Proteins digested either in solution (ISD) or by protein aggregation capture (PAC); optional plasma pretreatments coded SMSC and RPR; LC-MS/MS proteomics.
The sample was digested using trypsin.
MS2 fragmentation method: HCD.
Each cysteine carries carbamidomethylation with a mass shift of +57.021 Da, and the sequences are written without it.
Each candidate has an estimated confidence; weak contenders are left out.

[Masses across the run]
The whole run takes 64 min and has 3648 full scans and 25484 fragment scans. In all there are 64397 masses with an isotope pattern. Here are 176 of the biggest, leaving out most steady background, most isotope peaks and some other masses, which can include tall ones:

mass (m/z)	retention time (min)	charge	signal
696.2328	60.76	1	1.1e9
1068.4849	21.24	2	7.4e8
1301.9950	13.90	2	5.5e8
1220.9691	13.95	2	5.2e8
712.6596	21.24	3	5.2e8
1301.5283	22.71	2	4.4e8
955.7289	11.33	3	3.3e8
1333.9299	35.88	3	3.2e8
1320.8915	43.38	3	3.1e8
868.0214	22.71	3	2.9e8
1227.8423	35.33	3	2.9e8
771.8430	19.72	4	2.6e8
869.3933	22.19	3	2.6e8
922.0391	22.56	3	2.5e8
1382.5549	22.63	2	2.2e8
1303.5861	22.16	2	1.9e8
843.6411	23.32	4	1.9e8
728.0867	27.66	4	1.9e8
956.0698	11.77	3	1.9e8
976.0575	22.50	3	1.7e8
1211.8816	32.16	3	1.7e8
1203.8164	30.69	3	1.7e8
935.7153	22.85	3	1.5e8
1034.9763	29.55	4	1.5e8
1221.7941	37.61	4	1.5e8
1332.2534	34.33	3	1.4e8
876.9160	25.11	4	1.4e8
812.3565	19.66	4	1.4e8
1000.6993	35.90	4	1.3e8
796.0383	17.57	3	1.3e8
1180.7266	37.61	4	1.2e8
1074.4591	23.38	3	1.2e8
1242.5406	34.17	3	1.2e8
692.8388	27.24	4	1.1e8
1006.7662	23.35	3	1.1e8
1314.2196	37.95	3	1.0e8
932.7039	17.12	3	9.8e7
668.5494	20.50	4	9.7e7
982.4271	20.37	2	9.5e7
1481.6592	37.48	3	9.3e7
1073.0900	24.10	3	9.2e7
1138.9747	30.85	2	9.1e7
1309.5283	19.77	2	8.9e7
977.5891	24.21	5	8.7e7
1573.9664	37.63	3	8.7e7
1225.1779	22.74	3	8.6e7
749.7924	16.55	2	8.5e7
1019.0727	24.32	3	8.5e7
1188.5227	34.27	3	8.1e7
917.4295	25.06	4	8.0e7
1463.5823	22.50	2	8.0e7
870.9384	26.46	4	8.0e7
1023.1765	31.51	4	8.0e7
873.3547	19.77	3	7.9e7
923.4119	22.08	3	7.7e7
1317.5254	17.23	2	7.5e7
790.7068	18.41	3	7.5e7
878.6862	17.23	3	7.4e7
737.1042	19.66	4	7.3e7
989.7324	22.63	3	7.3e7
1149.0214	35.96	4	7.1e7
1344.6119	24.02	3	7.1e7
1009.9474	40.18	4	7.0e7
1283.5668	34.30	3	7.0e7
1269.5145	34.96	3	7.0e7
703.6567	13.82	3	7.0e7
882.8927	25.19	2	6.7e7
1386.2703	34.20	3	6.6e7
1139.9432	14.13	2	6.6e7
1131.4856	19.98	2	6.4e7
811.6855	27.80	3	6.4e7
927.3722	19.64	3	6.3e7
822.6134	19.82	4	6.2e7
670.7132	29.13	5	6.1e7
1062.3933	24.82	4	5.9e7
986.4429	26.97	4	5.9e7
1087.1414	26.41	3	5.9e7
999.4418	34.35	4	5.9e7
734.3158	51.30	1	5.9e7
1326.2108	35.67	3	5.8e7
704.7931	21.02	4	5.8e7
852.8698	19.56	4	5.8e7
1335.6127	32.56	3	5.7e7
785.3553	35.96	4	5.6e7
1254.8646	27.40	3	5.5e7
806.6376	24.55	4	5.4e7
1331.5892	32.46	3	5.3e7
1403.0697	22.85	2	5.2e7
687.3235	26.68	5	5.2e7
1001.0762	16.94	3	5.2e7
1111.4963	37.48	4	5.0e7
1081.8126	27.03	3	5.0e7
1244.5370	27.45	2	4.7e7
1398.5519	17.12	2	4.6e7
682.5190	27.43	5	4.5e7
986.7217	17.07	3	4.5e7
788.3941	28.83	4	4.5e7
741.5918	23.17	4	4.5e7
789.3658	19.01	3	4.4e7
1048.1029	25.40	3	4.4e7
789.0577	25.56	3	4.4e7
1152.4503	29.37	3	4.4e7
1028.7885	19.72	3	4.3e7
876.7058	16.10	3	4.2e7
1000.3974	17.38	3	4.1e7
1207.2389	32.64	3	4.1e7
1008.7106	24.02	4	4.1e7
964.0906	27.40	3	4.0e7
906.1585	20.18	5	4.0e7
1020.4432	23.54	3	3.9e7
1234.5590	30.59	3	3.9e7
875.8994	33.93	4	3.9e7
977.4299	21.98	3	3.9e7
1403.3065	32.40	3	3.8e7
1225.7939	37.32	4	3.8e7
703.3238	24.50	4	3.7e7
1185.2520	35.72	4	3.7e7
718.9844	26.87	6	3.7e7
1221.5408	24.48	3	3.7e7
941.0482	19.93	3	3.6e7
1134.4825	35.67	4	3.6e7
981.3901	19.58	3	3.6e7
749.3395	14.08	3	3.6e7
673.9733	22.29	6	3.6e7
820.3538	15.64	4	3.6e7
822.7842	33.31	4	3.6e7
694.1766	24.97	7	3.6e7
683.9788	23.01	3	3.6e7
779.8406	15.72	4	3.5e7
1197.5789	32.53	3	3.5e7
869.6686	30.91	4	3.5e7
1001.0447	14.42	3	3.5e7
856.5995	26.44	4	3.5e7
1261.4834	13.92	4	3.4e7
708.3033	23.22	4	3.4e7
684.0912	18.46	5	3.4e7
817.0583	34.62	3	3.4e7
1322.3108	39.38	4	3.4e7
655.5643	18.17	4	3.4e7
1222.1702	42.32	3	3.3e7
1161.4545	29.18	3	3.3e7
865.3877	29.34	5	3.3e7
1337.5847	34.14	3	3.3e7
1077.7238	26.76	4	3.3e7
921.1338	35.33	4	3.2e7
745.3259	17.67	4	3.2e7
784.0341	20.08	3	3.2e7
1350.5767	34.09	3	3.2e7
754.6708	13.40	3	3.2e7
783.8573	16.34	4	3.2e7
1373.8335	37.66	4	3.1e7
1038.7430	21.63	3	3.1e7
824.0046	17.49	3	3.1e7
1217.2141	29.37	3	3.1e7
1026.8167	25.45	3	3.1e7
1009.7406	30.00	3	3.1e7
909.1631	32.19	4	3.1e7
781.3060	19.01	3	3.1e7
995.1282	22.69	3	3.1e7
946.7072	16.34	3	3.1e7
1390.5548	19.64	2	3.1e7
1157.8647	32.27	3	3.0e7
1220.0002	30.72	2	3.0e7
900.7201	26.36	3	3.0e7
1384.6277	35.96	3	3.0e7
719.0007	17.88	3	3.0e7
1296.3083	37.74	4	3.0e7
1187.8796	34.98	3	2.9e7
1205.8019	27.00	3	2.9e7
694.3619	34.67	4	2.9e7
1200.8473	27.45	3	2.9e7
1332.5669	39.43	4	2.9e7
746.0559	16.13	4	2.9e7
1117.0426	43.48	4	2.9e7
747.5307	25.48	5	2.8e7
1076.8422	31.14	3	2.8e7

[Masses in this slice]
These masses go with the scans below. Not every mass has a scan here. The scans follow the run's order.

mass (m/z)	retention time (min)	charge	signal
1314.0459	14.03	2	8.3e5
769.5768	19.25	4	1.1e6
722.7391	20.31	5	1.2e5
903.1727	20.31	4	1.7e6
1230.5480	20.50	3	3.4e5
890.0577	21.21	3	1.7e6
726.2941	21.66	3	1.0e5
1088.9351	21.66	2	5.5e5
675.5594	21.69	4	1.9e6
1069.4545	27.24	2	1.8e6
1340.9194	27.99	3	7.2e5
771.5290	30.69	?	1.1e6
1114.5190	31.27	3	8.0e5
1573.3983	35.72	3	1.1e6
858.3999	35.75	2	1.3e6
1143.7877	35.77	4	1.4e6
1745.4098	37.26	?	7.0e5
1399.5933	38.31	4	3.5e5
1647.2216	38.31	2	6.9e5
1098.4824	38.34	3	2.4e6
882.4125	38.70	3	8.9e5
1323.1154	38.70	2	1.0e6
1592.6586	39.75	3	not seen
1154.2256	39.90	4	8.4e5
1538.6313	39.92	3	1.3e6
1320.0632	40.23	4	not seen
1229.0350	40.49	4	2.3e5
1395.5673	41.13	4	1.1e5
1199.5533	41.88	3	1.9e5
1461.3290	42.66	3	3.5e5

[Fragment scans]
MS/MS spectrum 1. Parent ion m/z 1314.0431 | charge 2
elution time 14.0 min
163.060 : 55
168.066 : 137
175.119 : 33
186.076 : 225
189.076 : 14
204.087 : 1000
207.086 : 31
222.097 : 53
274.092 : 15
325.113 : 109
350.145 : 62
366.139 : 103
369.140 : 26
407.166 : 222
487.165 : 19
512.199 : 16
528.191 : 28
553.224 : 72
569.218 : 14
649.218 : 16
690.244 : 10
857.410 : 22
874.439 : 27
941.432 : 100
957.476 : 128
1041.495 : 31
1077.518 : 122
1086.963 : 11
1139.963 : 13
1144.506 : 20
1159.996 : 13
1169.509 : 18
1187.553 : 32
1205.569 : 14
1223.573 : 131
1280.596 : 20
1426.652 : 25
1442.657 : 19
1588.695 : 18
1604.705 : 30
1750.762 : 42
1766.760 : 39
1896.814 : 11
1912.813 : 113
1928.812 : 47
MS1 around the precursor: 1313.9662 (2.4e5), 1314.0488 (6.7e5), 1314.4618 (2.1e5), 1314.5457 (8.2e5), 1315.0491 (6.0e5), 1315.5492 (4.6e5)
Fragment assignments: no ion series assigned
First choice: no peptide assigned

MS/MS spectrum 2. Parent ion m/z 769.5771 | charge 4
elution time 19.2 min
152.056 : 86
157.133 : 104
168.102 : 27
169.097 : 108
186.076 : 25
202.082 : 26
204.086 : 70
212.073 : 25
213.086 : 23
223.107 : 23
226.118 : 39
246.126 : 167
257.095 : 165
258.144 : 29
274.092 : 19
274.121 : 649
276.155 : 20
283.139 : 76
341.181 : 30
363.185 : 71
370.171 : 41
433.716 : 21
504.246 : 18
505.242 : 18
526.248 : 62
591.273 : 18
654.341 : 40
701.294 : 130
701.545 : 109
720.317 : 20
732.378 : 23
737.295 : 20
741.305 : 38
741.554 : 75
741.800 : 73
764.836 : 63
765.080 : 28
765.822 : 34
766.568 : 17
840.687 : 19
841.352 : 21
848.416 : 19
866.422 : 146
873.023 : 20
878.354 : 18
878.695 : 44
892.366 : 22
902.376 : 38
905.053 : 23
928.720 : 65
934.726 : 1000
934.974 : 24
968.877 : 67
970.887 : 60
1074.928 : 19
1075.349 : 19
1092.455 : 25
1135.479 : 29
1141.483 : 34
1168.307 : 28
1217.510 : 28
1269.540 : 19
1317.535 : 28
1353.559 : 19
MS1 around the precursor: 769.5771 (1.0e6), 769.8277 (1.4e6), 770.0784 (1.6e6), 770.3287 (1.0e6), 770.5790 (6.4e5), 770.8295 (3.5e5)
Fragment assignments: int. PA = 169.097, int. NS = 202.082, int. DP = 213.086, a2 = 246.126, y2-H2O = 258.144, b2 = 274.121, y2 = 276.155, int. PAN = 283.139, int. PDK = 341.181, y3 = 363.185, int. PANS = 370.171, y7^2 = 433.716, int. PDKY = 504.246, y4 = 526.248, int. PDKYS = 591.273, y5 = 654.341, y24^4 = 701.294, y24^4 isotope = 701.545, int. PDKYSE = 720.317, b19^3 = 737.295, y25^4 = 741.305, y25^4 isotope = 741.554, y25^4 2nd isotope = 741.800, prec-H2O^4 = 765.080, y21^3 = 840.687, y7-H2O = 848.416, y7 = 866.422, y22^3 = 878.695, y23^3 = 902.376, y24^3 = 934.726, y16^2 = 970.887, y19^2 = 1135.479, y9 = 1141.483, y10 = 1269.540, y22^2 = 1317.535
First choice: LCPANSYSNKGETSCHQCDPDKYSEK 99%

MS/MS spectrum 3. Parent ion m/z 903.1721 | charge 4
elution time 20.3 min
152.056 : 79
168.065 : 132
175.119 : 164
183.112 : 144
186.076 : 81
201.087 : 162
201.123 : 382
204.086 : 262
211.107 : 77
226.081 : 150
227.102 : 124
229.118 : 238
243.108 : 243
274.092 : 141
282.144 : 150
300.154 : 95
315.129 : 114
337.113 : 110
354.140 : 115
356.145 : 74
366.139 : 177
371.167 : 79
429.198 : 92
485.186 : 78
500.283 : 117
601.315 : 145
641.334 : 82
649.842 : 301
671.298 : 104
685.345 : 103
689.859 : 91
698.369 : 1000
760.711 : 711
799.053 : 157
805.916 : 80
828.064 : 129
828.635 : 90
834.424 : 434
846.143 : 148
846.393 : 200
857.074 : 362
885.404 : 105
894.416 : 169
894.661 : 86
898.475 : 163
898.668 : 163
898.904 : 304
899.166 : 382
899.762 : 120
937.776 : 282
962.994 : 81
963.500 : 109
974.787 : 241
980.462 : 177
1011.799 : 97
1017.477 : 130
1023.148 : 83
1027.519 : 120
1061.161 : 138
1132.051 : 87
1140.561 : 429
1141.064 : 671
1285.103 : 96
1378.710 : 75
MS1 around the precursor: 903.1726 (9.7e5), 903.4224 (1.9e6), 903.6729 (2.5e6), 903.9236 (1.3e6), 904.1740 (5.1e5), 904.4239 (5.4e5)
Fragment assignments: y1 = 175.119, int. AE = 201.087, a2 = 201.123, b2-H2O = 211.107, int. PE = 227.102, b2 = 229.118, int. NQ = 243.108, b3-H2O = 282.144, b3 = 300.154, int. AEN = 315.129, int. PEE = 356.145, int. NQQ = 371.167, b4 = 429.198, int. PEEE = 485.186, y11^2 = 601.315, y12-NH3^2 = 641.334, y12^2 = 649.842, b6 = 671.298, y19^3 = 685.345, y13-NH3^2 = 689.859, y13^2 = 698.369, y21^3 = 760.711, y22^3 = 799.053, y15^2 = 805.916, y23^3 = 828.064, y16^2 = 834.424, y31^4 = 846.143, y31^4 isotope = 846.393, y24^3 = 857.074, y17^2 = 898.475, prec-H2O^4 = 898.668, y25^3 = 899.762, y26^3 = 937.776, y18^2 = 962.994, y18^2 isotope = 963.500, y27^3 = 980.462, y28^3 = 1023.148, y19^2 = 1027.519, y29^3 = 1061.161, y21-NH3^2 = 1132.051, y21^2 = 1140.561, y21^2 isotope = 1141.064, y24^2 = 1285.103, y13-NH3 = 1378.710
First choice: EVAENQQNQSSDPEEEKGSQPPPAAESQSSLRR 99%

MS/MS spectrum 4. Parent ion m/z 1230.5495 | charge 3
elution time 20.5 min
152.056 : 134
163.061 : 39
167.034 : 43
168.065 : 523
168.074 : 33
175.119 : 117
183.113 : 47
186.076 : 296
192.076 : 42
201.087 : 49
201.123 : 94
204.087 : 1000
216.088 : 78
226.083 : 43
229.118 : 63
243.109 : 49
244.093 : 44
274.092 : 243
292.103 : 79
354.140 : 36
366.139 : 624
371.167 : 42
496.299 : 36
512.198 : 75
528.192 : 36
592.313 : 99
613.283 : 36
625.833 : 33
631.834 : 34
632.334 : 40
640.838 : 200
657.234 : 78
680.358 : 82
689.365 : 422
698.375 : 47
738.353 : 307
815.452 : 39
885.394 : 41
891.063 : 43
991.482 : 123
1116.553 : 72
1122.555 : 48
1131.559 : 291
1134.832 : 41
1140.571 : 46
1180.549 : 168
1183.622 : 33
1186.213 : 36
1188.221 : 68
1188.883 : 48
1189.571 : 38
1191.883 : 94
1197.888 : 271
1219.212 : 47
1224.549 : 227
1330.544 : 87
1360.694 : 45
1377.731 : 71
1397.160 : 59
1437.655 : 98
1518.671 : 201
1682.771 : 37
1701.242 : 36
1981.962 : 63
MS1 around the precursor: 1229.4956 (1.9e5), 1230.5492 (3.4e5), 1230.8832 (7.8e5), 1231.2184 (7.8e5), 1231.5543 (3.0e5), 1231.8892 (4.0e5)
Fragment assignments: y1 = 175.119, a2 = 201.123, b2 = 229.118, int. NQQ = 371.167, y11-H3PO4^2 = 592.313, int. PEEEK = 613.283, y12-H3PO4^2 = 640.838, y13-H3PO4^2 = 689.365, y13^2 = 738.353, y7-H3PO4 = 815.452, y21-H3PO4^2 = 1131.559, y21^2 = 1180.549, y11-H3PO4 = 1183.622, prec-H3PO4^3 = 1197.888, prec-H2O^3 = 1224.549, b12 = 1330.544, y13-H3PO4 = 1377.731, y26-H3PO4^2 = 1397.160
First choice: EVAENQQNQSSDPEEEKGSQPPPAAESQSS(ph)LRR 30%; else EVAENQQNQSSDPEEEKGSQPPPAAESQS(ph)SLRR 30%; else EVAENQQNQSSDPEEEKGSQPPPAAES(ph)QSSLRR 30%
These differ only in where the modification sits.

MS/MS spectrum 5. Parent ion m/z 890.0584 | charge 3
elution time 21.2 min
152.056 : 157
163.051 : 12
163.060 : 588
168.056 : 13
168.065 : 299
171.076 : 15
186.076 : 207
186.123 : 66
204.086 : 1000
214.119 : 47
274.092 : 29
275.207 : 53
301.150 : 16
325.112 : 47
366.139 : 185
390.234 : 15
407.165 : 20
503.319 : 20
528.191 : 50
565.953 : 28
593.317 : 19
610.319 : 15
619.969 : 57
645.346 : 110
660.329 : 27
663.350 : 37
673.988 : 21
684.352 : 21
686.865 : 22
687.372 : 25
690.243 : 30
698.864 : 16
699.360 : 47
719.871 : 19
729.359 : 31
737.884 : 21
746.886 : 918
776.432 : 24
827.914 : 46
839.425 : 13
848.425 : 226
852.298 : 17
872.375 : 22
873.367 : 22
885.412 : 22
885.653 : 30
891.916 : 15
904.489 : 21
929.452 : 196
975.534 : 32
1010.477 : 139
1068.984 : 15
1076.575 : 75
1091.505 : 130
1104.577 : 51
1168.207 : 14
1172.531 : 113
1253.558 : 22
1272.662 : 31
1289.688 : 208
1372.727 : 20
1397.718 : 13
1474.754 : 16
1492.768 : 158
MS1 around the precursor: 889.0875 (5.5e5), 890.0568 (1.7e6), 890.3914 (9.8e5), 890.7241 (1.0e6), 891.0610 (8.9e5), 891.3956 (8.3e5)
Fragment assignments: HexNAc-2H2O = 168.065, HexNAc-H2O = 186.076, a2 = 186.123, HexNAc = 204.086, b2 = 214.119, y2 = 275.207, int. TAQ = 301.150, HexHexNAc = 366.139, y3 = 390.234, y4 = 503.319, Hex2HexNAc = 528.191, Y2^3 = 565.953, b6-NH3 = 610.319, Y3^3 = 619.969, y5 = 663.350, Y4^3 = 673.988, Y1^2 = 746.886, y6 = 776.432, Y2^2 = 848.425, y7 = 904.489, Y3^2 = 929.452, y8 = 975.534, Y4^2 = 1010.477, y9 = 1076.575, Y5^2 = 1091.505, Y0 = 1289.688, Y1 = 1492.768
First choice: N(HexNAc2Hex6)VTAQICIDKK 90%

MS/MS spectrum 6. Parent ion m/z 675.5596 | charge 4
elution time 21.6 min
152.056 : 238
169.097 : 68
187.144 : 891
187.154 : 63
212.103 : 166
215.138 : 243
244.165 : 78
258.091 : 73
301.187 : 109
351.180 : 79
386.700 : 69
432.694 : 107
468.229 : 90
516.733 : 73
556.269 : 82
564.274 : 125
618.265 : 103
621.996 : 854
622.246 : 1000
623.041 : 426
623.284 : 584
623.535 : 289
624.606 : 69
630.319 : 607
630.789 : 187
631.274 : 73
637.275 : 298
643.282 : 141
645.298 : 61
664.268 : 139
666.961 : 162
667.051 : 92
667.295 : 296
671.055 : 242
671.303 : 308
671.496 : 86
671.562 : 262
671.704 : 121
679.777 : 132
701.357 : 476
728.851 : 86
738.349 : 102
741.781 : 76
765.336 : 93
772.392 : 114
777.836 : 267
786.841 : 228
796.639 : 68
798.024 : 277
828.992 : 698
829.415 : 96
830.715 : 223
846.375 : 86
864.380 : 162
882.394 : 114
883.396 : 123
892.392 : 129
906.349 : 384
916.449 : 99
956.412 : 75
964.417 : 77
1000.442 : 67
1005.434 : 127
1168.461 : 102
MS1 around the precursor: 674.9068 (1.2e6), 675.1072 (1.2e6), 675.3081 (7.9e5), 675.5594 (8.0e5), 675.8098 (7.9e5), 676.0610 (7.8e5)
Fragment assignments: y2 = 244.165, y3 = 301.187, y8^2 = 351.180, y9^2 = 386.700, b4 = 468.229, b10-H3PO4^2 = 516.733, y6-NH3 = 556.269, y13^2 = 564.274, y7 = 630.319, b12-H3PO4^2 = 630.789, b18^3 = 643.282, b19^3 = 666.961, b19^3 isotope = 667.295, prec-H2O^4 = 671.055, prec-NH3^4 = 671.303, b12^2 = 679.777, y8 = 701.357, y16^2 = 728.851, y9 = 772.392, b14-H2O^2 = 777.836, b14^2 = 786.841, y10 = 829.415, b16^2 = 892.392, y11 = 916.449, b18^2 = 964.417
First choice: SRSHTS(ph)EGAHLDITPNSGAAGNSAGPK 35%; else S(ph)RSHTSEGAHLDITPNSGAAGNSAGPK 20%; else SRSHT(ph)SEGAHLDITPNSGAAGNSAGPK 20%; else SRS(ph)HTSEGAHLDITPNSGAAGNSAGPK 5%
These differ only in where the modification sits.

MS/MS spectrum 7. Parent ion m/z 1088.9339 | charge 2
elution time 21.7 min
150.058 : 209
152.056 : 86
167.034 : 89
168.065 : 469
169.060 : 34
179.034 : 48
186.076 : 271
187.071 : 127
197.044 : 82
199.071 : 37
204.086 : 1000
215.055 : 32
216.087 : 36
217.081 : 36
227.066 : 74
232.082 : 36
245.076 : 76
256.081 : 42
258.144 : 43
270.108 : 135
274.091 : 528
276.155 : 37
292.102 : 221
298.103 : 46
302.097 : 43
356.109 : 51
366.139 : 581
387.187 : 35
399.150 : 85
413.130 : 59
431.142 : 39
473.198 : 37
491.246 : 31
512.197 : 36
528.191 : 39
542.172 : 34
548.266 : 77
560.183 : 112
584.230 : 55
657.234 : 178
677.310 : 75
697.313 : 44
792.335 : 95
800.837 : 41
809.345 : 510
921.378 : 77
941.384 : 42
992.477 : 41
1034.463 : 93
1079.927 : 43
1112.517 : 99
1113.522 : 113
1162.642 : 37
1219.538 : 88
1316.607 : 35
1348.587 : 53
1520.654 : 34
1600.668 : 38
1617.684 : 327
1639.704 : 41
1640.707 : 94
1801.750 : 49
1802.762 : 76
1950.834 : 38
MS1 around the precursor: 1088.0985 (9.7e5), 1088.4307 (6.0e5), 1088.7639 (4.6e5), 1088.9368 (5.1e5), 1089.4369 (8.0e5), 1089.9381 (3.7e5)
Fragment assignments: a2 = 217.081, b2-H2O = 227.066, b2 = 245.076, y2-H2O = 258.144, int. PGD = 270.108, y2 = 276.155, int. DEG = 302.097, b3-H2O = 356.109, y3-NH3 = 387.187, int. EPGD = 399.150, b4-H2O = 413.130, b4 = 431.142, y4 = 491.246, b5-H2O = 542.172, y5 = 548.266, b5 = 560.183, int. PGDEGQ = 584.230, b6 = 657.234, y6 = 677.310, y7 = 792.335, y15-NH3^2 = 800.837, y15^2 = 809.345, y8 = 921.378, y9 = 1034.463, prec-H2O^2 = 1079.927, y11 = 1219.538, y12 = 1348.587, y15-NH3 = 1600.668, y15 = 1617.684
First choice: EDEGEPGDEGQLEDEGSQEK 99%

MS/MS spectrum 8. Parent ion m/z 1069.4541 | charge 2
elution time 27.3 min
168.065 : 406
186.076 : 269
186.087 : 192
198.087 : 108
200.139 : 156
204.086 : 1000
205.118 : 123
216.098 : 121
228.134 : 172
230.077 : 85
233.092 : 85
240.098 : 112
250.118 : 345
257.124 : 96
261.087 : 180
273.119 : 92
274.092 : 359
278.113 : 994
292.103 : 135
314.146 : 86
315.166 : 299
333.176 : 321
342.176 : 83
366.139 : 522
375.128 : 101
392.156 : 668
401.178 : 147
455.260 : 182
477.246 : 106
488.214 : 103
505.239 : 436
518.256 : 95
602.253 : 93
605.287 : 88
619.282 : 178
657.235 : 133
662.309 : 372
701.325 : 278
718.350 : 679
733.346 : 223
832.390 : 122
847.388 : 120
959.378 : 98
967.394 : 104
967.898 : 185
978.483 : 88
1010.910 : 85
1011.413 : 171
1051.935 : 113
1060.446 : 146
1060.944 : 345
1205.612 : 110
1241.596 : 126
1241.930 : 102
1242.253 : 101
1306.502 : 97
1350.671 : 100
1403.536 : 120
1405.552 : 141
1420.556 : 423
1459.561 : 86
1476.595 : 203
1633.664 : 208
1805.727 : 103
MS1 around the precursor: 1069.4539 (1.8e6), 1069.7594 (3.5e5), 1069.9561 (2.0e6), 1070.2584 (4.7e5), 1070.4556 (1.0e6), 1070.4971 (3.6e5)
Fragment assignments: b2 = 230.077, y3-H2O = 315.166, y3 = 333.176, y6 = 662.309, y7 = 733.346, y8 = 832.390, prec-H2O^2 = 1060.446, prec-NH3^2 = 1060.944, b12 = 1306.502, b13 = 1405.552, b14-NH3 = 1459.561, b14 = 1476.595, b17 = 1805.727
First choice: DNETDQGSN(deam)SEKVAEEAGEK 20%; else DNETDQ(deam)GSNSEKVAEEAGEK 10%; else DN(deam)ETDQGSNSEKVAEEAGEK 5%
These differ only in where the modification sits.

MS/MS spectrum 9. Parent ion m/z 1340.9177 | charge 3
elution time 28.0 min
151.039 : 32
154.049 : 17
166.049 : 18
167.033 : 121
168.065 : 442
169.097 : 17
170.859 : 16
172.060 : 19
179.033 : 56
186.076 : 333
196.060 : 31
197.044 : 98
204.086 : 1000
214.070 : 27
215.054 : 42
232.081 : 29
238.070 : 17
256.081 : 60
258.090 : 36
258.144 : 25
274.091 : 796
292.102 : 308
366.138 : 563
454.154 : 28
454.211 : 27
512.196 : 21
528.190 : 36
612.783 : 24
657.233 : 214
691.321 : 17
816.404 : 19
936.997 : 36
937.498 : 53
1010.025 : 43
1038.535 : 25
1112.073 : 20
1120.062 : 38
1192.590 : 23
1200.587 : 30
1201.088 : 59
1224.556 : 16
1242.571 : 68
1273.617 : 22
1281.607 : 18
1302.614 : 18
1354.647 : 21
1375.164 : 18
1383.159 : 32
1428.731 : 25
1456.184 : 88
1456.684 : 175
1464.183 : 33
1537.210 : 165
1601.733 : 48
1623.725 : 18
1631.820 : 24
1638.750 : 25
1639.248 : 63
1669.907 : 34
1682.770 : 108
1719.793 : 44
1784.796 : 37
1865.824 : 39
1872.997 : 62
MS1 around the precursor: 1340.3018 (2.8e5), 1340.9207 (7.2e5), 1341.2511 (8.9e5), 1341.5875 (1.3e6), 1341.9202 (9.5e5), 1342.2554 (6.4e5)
Fragment assignments: no ion series assigned
First choice: no confident match

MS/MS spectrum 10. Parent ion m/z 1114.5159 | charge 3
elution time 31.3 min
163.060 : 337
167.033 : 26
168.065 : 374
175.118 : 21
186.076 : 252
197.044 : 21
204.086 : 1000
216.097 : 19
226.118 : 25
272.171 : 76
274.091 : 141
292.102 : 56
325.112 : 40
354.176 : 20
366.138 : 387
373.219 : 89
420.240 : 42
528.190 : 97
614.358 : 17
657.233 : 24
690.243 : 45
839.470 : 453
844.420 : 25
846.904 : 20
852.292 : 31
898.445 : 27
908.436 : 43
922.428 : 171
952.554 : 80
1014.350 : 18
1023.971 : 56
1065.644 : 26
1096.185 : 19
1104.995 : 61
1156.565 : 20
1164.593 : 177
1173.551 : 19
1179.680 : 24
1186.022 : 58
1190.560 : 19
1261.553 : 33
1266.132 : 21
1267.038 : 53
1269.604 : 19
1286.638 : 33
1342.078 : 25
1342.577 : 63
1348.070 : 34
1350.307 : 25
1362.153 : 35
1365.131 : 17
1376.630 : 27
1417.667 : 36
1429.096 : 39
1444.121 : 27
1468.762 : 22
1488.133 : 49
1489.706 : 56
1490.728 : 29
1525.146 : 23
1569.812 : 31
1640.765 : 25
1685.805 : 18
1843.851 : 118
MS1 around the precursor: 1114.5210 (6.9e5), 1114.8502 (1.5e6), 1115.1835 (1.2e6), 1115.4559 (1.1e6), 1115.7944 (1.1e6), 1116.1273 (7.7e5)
Fragment assignments: HexNAc-2H2O = 168.065, y1 = 175.118, HexNAc-H2O = 186.076, HexNAc = 204.086, int. PQ = 226.118, y2 = 272.171, int. PQQ = 354.176, HexHexNAc = 366.138, y3 = 373.219, y7^2 = 420.240, Hex2HexNAc = 528.190, y5 = 614.358, y7 = 839.470, Y2^3 = 844.420, Y3^3 = 898.445, y8 = 952.554, y9 = 1065.644, Y1^2 = 1164.593, b10 = 1173.551, y10 = 1179.680, Y2^2 = 1266.132, b11-NH3 = 1269.604, b11 = 1286.638, y12 = 1468.762, y13 = 1569.812
First choice: VINQTTCENLLPQQITPR with an N-glycan of about 1216 Da, composition not settled 90%

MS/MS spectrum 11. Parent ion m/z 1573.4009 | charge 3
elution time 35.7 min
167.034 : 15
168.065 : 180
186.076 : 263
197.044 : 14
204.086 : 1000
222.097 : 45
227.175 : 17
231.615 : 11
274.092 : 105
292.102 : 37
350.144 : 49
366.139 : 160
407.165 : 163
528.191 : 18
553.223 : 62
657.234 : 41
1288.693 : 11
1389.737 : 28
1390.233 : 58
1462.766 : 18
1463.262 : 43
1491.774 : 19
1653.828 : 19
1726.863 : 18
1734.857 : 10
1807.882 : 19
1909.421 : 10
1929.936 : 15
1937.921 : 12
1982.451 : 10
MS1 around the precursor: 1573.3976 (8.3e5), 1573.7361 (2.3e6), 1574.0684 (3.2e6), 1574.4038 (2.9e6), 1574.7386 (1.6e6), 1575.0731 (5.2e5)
Fragment assignments: no ion series assigned
First choice: no confident match

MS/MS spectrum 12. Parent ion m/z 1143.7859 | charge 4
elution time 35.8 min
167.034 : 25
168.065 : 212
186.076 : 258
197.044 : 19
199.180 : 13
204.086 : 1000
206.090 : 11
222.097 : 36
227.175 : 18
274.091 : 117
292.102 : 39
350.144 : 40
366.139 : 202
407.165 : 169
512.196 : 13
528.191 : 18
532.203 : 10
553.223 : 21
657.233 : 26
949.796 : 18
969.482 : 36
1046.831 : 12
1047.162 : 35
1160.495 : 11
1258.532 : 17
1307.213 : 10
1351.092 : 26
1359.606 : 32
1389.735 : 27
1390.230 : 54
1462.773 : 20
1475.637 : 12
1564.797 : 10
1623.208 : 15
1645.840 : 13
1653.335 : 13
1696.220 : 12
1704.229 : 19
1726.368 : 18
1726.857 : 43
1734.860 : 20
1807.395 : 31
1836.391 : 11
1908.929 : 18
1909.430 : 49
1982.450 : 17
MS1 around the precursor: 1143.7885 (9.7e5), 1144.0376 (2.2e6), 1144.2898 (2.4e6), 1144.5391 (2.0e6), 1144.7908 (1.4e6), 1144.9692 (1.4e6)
Fragment assignments: no ion series assigned
First choice: unidentified

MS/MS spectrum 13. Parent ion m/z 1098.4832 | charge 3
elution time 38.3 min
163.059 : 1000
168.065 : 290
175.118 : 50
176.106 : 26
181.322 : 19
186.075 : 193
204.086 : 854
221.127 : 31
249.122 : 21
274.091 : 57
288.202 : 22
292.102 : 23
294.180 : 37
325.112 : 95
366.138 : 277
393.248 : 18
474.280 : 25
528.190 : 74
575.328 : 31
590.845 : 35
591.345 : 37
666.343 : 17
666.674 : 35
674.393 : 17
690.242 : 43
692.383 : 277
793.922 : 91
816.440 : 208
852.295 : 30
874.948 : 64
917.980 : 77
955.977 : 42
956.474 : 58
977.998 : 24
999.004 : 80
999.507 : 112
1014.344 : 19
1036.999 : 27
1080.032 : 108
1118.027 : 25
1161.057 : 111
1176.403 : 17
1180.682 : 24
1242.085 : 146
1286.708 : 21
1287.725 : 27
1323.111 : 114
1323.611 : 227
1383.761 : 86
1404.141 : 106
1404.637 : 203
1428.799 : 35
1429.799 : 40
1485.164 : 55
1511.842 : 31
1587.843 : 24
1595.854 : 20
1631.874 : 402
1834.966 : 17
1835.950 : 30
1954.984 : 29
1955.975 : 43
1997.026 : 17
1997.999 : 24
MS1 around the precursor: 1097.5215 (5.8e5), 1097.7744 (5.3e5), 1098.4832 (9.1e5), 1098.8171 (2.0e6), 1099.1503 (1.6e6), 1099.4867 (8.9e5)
Fragment assignments: HexNAc-2H2O = 168.065, y1 = 175.118, HexNAc-H2O = 186.075, HexNAc = 204.086, a2 = 221.127, b2 = 249.122, y2 = 288.202, int. PPV = 294.180, HexHexNAc = 366.138, int. PPVV = 393.248, y3 = 474.280, Hex2HexNAc = 528.190, y4 = 575.328, y10^2 = 590.845, y10^2 isotope = 591.345, Y3^3 = 666.343, Y3^3 isotope = 666.674, y5 = 674.393, Y1^2 = 816.440, Y2^2 = 917.980, Y3^2 = 999.004, Y3^2 isotope = 999.507, Y4^2 = 1080.032, Y5^2 = 1161.057, y10 = 1180.682, Y0 = 1428.799, Y0 isotope = 1429.799, Y1 = 1631.874, Y2 = 1834.966
First choice: FTPPVVNVTWLR carrying about 1865 Da of N-glycan of unsettled composition 90%

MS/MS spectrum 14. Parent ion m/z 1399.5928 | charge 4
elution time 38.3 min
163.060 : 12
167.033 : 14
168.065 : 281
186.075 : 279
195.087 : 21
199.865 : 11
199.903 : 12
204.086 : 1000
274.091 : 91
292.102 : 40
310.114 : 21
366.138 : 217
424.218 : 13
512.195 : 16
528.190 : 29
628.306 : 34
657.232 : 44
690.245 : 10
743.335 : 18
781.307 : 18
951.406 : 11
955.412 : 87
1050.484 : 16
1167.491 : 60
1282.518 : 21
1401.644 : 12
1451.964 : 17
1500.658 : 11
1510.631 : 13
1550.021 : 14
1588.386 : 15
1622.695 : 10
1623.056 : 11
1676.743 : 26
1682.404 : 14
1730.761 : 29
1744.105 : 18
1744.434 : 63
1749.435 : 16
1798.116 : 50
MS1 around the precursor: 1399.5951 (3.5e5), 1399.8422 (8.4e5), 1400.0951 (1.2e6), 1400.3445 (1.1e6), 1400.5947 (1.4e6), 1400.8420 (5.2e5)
Fragment assignments: HexNAc-2H2O = 168.065, HexNAc-H2O = 186.075, b2 = 195.087, HexNAc = 204.086, b3-H2O = 292.102, b3 = 310.114, HexHexNAc = 366.138, y3 = 424.218, HexHexNAcFuc = 512.195, Hex2HexNAc = 528.190, y5 = 628.306, y6 = 743.335, b7 = 781.307, b9 = 951.406, y8 = 955.412, b10 = 1050.484, y10 = 1167.491, y11 = 1282.518, Y1^3 = 1451.964, Y1+Fuc^3 = 1500.658, y13 = 1510.631, y29-H2O^2 = 1676.743
First choice: GHDLNEDGLVSWEEYKNATYGYVLDDPDPDDGFNYK plus an N-glycan near 1445 Da; its composition is open 90%

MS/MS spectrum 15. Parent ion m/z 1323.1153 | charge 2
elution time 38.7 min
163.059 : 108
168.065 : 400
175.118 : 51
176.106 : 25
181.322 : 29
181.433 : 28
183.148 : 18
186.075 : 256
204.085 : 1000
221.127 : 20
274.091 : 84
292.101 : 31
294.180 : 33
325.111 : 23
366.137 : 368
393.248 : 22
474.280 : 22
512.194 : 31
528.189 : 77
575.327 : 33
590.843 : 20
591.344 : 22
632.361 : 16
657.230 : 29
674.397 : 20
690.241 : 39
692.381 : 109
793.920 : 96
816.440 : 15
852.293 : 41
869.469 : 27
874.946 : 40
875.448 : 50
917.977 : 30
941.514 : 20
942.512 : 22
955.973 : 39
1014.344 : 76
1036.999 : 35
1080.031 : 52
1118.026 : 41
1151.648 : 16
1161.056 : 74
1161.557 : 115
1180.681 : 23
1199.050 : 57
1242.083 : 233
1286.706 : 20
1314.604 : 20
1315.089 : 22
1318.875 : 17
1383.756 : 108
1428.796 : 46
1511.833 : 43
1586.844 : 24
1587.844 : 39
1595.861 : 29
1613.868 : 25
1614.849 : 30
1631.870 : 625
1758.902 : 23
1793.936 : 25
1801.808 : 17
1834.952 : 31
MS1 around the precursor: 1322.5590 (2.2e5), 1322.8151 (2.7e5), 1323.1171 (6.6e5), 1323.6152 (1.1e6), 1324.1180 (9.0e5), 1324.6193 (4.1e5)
Fragment assignments: HexNAc-2H2O = 168.065, y1 = 175.118, HexNAc-H2O = 186.075, HexNAc = 204.085, a2 = 221.127, int. PPV = 294.180, HexHexNAc = 366.137, int. PPVV = 393.248, y3 = 474.280, Hex2HexNAc = 528.189, y4 = 575.327, y10^2 = 590.843, y10^2 isotope = 591.344, y11-H2O^2 = 632.361, y5 = 674.397, Y1^2 = 816.440, Y2^2 = 917.977, Y4^2 = 1080.031, Y5^2 = 1161.056, Y5^2 isotope = 1161.557, y10 = 1180.681, Y0 = 1428.796, Y1 = 1631.870, Y2 = 1834.952
First choice: FTPPVVNVTWLR, glycosylated (about 1216 Da of glycan, composition uncertain) 90%

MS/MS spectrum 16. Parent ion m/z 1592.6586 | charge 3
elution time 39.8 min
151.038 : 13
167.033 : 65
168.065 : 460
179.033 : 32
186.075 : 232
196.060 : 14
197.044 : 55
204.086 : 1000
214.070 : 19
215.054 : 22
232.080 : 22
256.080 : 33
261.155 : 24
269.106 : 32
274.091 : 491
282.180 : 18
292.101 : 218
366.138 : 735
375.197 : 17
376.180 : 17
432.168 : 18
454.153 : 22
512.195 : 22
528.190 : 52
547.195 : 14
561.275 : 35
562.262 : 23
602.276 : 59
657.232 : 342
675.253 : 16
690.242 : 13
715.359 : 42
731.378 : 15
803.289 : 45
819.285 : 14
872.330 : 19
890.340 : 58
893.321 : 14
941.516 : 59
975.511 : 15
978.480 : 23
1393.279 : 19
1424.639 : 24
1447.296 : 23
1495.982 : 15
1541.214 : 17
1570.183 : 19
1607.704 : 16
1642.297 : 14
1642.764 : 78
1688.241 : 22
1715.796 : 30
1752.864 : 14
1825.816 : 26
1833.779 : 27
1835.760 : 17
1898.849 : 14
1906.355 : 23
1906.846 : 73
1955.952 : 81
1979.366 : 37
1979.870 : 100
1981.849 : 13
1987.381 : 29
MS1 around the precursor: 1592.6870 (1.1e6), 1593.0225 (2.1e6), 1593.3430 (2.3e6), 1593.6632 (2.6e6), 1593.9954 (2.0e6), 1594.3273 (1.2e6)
Fragment assignments: HexNAc-2H2O = 168.065, HexNAc-H2O = 186.075, HexNAc = 204.086, NeuAc-H2O = 274.091, NeuAc = 292.101, HexHexNAc = 366.138, Hex2HexNAc = 528.190, y5 = 602.276, HexHexNAcNeuAc = 657.232, y6 = 715.359, y8 = 975.511, Y1^2 = 978.480, Y0 = 1752.864, Y1 = 1955.952
First choice: YTGNASALFILPDQDK, glycosylated (about 3023 Da of glycan, composition uncertain) 90%

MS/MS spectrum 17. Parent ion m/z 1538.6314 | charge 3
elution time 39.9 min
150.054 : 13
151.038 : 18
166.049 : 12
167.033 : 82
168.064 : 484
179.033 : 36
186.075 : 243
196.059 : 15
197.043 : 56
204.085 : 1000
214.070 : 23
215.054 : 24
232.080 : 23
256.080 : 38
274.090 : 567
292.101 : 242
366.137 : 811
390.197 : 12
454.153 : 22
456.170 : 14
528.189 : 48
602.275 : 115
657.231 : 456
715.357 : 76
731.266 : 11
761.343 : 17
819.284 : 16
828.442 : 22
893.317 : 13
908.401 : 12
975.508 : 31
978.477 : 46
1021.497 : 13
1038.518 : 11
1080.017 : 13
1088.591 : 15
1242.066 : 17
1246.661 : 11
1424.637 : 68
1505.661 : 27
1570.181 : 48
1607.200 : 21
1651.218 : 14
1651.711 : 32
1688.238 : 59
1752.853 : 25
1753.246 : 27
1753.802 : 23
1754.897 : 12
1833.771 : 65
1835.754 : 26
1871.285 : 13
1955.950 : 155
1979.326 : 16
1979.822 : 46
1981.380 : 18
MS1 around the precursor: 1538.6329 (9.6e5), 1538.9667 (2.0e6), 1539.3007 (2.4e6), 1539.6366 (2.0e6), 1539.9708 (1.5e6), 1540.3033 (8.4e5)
Fragment assignments: HexNAc-2H2O = 168.064, HexNAc-H2O = 186.075, HexNAc = 204.085, NeuAc-H2O = 274.090, NeuAc = 292.101, HexHexNAc = 366.137, y3 = 390.197, int. PDQD = 456.170, Hex2HexNAc = 528.189, y5 = 602.275, HexHexNAcNeuAc = 657.231, y6 = 715.357, b8-NH3 = 761.343, y7 = 828.442, b9-NH3 = 908.401, y8 = 975.508, Y1^2 = 978.477, b10-NH3 = 1021.497, b10 = 1038.518, Y2^2 = 1080.017, y9 = 1088.591, Y4^2 = 1242.066, y11 = 1246.661, Y1 = 1955.950
First choice: YTGN(HexNAc5Hex6NeuAc3)ASALFILPDQDK 90%

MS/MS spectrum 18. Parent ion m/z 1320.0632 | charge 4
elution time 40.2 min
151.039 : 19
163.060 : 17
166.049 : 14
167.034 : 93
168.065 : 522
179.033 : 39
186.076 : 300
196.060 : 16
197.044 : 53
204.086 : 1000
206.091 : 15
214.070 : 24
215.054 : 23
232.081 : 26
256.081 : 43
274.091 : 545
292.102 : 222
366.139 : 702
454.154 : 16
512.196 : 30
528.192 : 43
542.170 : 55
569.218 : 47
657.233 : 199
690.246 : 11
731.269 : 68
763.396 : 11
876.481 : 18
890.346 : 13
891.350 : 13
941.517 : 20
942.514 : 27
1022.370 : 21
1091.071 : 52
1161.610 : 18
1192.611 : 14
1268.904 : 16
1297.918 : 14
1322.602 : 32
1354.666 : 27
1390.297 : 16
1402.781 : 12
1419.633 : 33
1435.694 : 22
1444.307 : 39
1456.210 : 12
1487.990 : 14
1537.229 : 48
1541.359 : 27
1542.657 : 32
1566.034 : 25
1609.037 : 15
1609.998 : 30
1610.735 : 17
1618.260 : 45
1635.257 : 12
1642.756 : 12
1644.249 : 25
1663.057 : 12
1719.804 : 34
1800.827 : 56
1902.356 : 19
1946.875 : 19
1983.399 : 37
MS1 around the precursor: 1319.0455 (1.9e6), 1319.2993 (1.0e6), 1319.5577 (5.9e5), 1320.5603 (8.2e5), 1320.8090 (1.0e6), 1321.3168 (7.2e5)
Fragment assignments: no ion series assigned
First choice: unidentified

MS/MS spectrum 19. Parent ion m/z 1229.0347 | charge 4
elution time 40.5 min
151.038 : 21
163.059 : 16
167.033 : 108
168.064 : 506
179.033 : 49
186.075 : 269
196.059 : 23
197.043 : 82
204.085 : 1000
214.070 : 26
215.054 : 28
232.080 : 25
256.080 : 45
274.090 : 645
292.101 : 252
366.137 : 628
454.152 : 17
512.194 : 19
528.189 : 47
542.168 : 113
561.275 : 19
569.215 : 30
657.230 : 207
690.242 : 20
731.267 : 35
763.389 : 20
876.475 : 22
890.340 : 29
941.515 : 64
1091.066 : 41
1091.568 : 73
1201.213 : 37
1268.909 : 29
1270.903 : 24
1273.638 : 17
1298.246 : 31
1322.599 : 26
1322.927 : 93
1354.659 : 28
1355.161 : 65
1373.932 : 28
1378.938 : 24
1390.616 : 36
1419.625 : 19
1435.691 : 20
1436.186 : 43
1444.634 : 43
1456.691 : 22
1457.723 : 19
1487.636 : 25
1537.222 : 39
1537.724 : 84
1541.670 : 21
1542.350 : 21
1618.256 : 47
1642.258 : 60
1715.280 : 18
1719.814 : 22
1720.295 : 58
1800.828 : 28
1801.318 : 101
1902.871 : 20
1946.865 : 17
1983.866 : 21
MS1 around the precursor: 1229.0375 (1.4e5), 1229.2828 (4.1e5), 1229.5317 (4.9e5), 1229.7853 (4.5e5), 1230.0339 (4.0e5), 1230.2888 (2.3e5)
Fragment assignments: no ion series assigned
First choice: none found

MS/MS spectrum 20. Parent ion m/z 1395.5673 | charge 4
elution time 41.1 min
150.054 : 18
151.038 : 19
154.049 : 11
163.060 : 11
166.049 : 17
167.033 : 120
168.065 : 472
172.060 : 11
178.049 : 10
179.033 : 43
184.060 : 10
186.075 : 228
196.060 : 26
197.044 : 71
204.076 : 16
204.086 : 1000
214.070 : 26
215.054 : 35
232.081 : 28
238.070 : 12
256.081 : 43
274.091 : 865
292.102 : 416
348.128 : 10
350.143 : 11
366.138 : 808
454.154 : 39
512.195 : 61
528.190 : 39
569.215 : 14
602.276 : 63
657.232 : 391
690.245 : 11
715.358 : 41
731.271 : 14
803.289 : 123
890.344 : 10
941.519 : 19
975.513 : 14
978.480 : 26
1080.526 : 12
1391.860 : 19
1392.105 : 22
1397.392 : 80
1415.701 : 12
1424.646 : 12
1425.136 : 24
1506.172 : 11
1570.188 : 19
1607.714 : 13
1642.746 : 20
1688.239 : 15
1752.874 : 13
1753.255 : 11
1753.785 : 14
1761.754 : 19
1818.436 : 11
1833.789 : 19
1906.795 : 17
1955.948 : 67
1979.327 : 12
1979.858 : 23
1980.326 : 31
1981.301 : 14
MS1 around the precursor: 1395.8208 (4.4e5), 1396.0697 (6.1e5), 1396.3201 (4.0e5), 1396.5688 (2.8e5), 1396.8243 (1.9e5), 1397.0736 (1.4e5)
Fragment assignments: HexNAc-2H2O = 168.065, HexNAc-H2O = 186.075, HexNAc = 204.086, NeuAc-H2O = 274.091, NeuAc = 292.102, HexHexNAc = 366.138, HexHexNAcFuc = 512.195, Hex2HexNAc = 528.190, y5 = 602.276, HexHexNAcNeuAc = 657.232, y6 = 715.358, y8 = 975.513, Y1^2 = 978.480, Y0 = 1752.874, Y1 = 1955.948
First choice: YTGN(HexNAc6Hex8Fuc1NeuAc4)ASALFILPDQDK picked at isotope +1 90%

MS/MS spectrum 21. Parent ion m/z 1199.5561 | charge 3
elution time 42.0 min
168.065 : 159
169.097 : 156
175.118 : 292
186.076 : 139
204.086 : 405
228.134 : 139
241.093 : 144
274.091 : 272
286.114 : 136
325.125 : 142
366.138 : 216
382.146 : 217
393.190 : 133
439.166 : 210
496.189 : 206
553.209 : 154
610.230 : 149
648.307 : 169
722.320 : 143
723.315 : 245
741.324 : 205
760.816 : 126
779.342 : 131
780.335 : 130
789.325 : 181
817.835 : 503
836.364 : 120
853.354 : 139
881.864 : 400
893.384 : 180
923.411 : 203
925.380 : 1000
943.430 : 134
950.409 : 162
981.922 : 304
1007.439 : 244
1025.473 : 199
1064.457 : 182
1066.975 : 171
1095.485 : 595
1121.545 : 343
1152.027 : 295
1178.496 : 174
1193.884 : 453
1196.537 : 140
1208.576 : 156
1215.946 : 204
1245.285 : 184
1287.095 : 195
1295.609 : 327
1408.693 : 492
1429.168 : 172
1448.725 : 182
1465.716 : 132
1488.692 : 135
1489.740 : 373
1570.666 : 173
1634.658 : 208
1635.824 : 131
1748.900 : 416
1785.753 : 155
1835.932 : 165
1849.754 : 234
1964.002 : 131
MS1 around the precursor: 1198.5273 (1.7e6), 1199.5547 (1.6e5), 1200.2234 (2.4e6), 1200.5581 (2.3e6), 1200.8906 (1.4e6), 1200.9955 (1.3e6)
Fragment assignments: no ion series assigned
First choice: none found

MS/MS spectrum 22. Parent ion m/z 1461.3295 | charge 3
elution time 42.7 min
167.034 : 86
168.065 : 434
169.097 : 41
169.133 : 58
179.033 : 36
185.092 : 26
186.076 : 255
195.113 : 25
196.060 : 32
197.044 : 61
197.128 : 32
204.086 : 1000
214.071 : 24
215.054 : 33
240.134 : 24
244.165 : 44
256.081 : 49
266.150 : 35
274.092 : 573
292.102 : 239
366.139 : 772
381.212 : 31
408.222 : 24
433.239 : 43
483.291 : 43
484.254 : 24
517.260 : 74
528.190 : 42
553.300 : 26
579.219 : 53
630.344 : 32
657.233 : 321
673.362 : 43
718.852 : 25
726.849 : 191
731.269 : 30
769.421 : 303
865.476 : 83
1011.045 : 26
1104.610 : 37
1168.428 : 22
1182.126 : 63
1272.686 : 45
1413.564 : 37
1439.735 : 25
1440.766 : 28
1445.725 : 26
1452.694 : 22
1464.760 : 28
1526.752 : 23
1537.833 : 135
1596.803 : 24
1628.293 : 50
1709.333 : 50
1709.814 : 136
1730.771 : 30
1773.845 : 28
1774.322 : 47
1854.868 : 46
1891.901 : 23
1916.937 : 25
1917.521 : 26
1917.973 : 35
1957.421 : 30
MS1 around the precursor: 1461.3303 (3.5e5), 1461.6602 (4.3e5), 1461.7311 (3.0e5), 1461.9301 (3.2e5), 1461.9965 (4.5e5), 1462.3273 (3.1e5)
Fragment assignments: y4^2 = 266.150, y5 = 630.344, y13 = 1526.752, y31^2 = 1709.333
First choice: TEAESNSNMRCTCRIIEDGDGAGAGTTVNNLEETPVIENR picked at isotope +1 60%

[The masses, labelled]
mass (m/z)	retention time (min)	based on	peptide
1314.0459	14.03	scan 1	unlabelled
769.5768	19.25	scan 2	LCPANSYSNKGETSCHQCDPDKYSEK
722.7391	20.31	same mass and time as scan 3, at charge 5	EVAENQQNQSSDPEEEKGSQPPPAAESQSSLRR
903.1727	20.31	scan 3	EVAENQQNQSSDPEEEKGSQPPPAAESQSSLRR
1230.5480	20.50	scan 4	EVAENQQNQSSDPEEEKGSQPPPAAESQSS(ph)LRR (site uncertain)
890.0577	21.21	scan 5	N(HexNAc2Hex6)VTAQICIDKK
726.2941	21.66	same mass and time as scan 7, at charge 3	EDEGEPGDEGQLEDEGSQEK
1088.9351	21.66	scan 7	EDEGEPGDEGQLEDEGSQEK
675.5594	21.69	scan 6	SRSHTS(ph)EGAHLDITPNSGAAGNSAGPK (site uncertain)
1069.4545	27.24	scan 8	DNETDQGSN(deam)SEKVAEEAGEK (only a guess)
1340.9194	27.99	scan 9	unlabelled
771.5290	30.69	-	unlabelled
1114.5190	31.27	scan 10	VINQTTCENLLPQQITPR with an N-glycan of about 1216 Da, composition not settled
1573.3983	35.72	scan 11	unlabelled
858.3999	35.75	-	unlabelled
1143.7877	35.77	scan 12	unlabelled
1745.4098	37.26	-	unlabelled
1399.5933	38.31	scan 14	GHDLNEDGLVSWEEYKNATYGYVLDDPDPDDGFNYK with an N-glycan of about 1445 Da, composition not settled
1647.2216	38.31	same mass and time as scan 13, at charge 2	FTPPVVNVTWLR carrying about 1865 Da of N-glycan of unsettled composition
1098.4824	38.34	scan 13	FTPPVVNVTWLR plus an N-glycan near 1865 Da; its composition is open
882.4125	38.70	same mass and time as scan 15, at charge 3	FTPPVVNVTWLR carrying about 1216 Da of N-glycan of unsettled composition
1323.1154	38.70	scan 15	FTPPVVNVTWLR with an N-glycan of about 1216 Da, composition not settled
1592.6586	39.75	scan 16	YTGNASALFILPDQDK with an N-glycan of about 3023 Da, composition not settled
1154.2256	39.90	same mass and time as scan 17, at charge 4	YTGN(HexNAc5Hex6NeuAc3)ASALFILPDQDK
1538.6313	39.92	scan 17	YTGN(HexNAc5Hex6NeuAc3)ASALFILPDQDK
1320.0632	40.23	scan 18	unlabelled
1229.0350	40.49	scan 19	unlabelled
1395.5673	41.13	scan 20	YTGN(HexNAc6Hex8Fuc1NeuAc4)ASALFILPDQDK picked at isotope +1
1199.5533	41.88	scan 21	unlabelled
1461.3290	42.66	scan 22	TEAESNSNMRCTCRIIEDGDGAGAGTTVNNLEETPVIENR picked at isotope +1 (uncertain)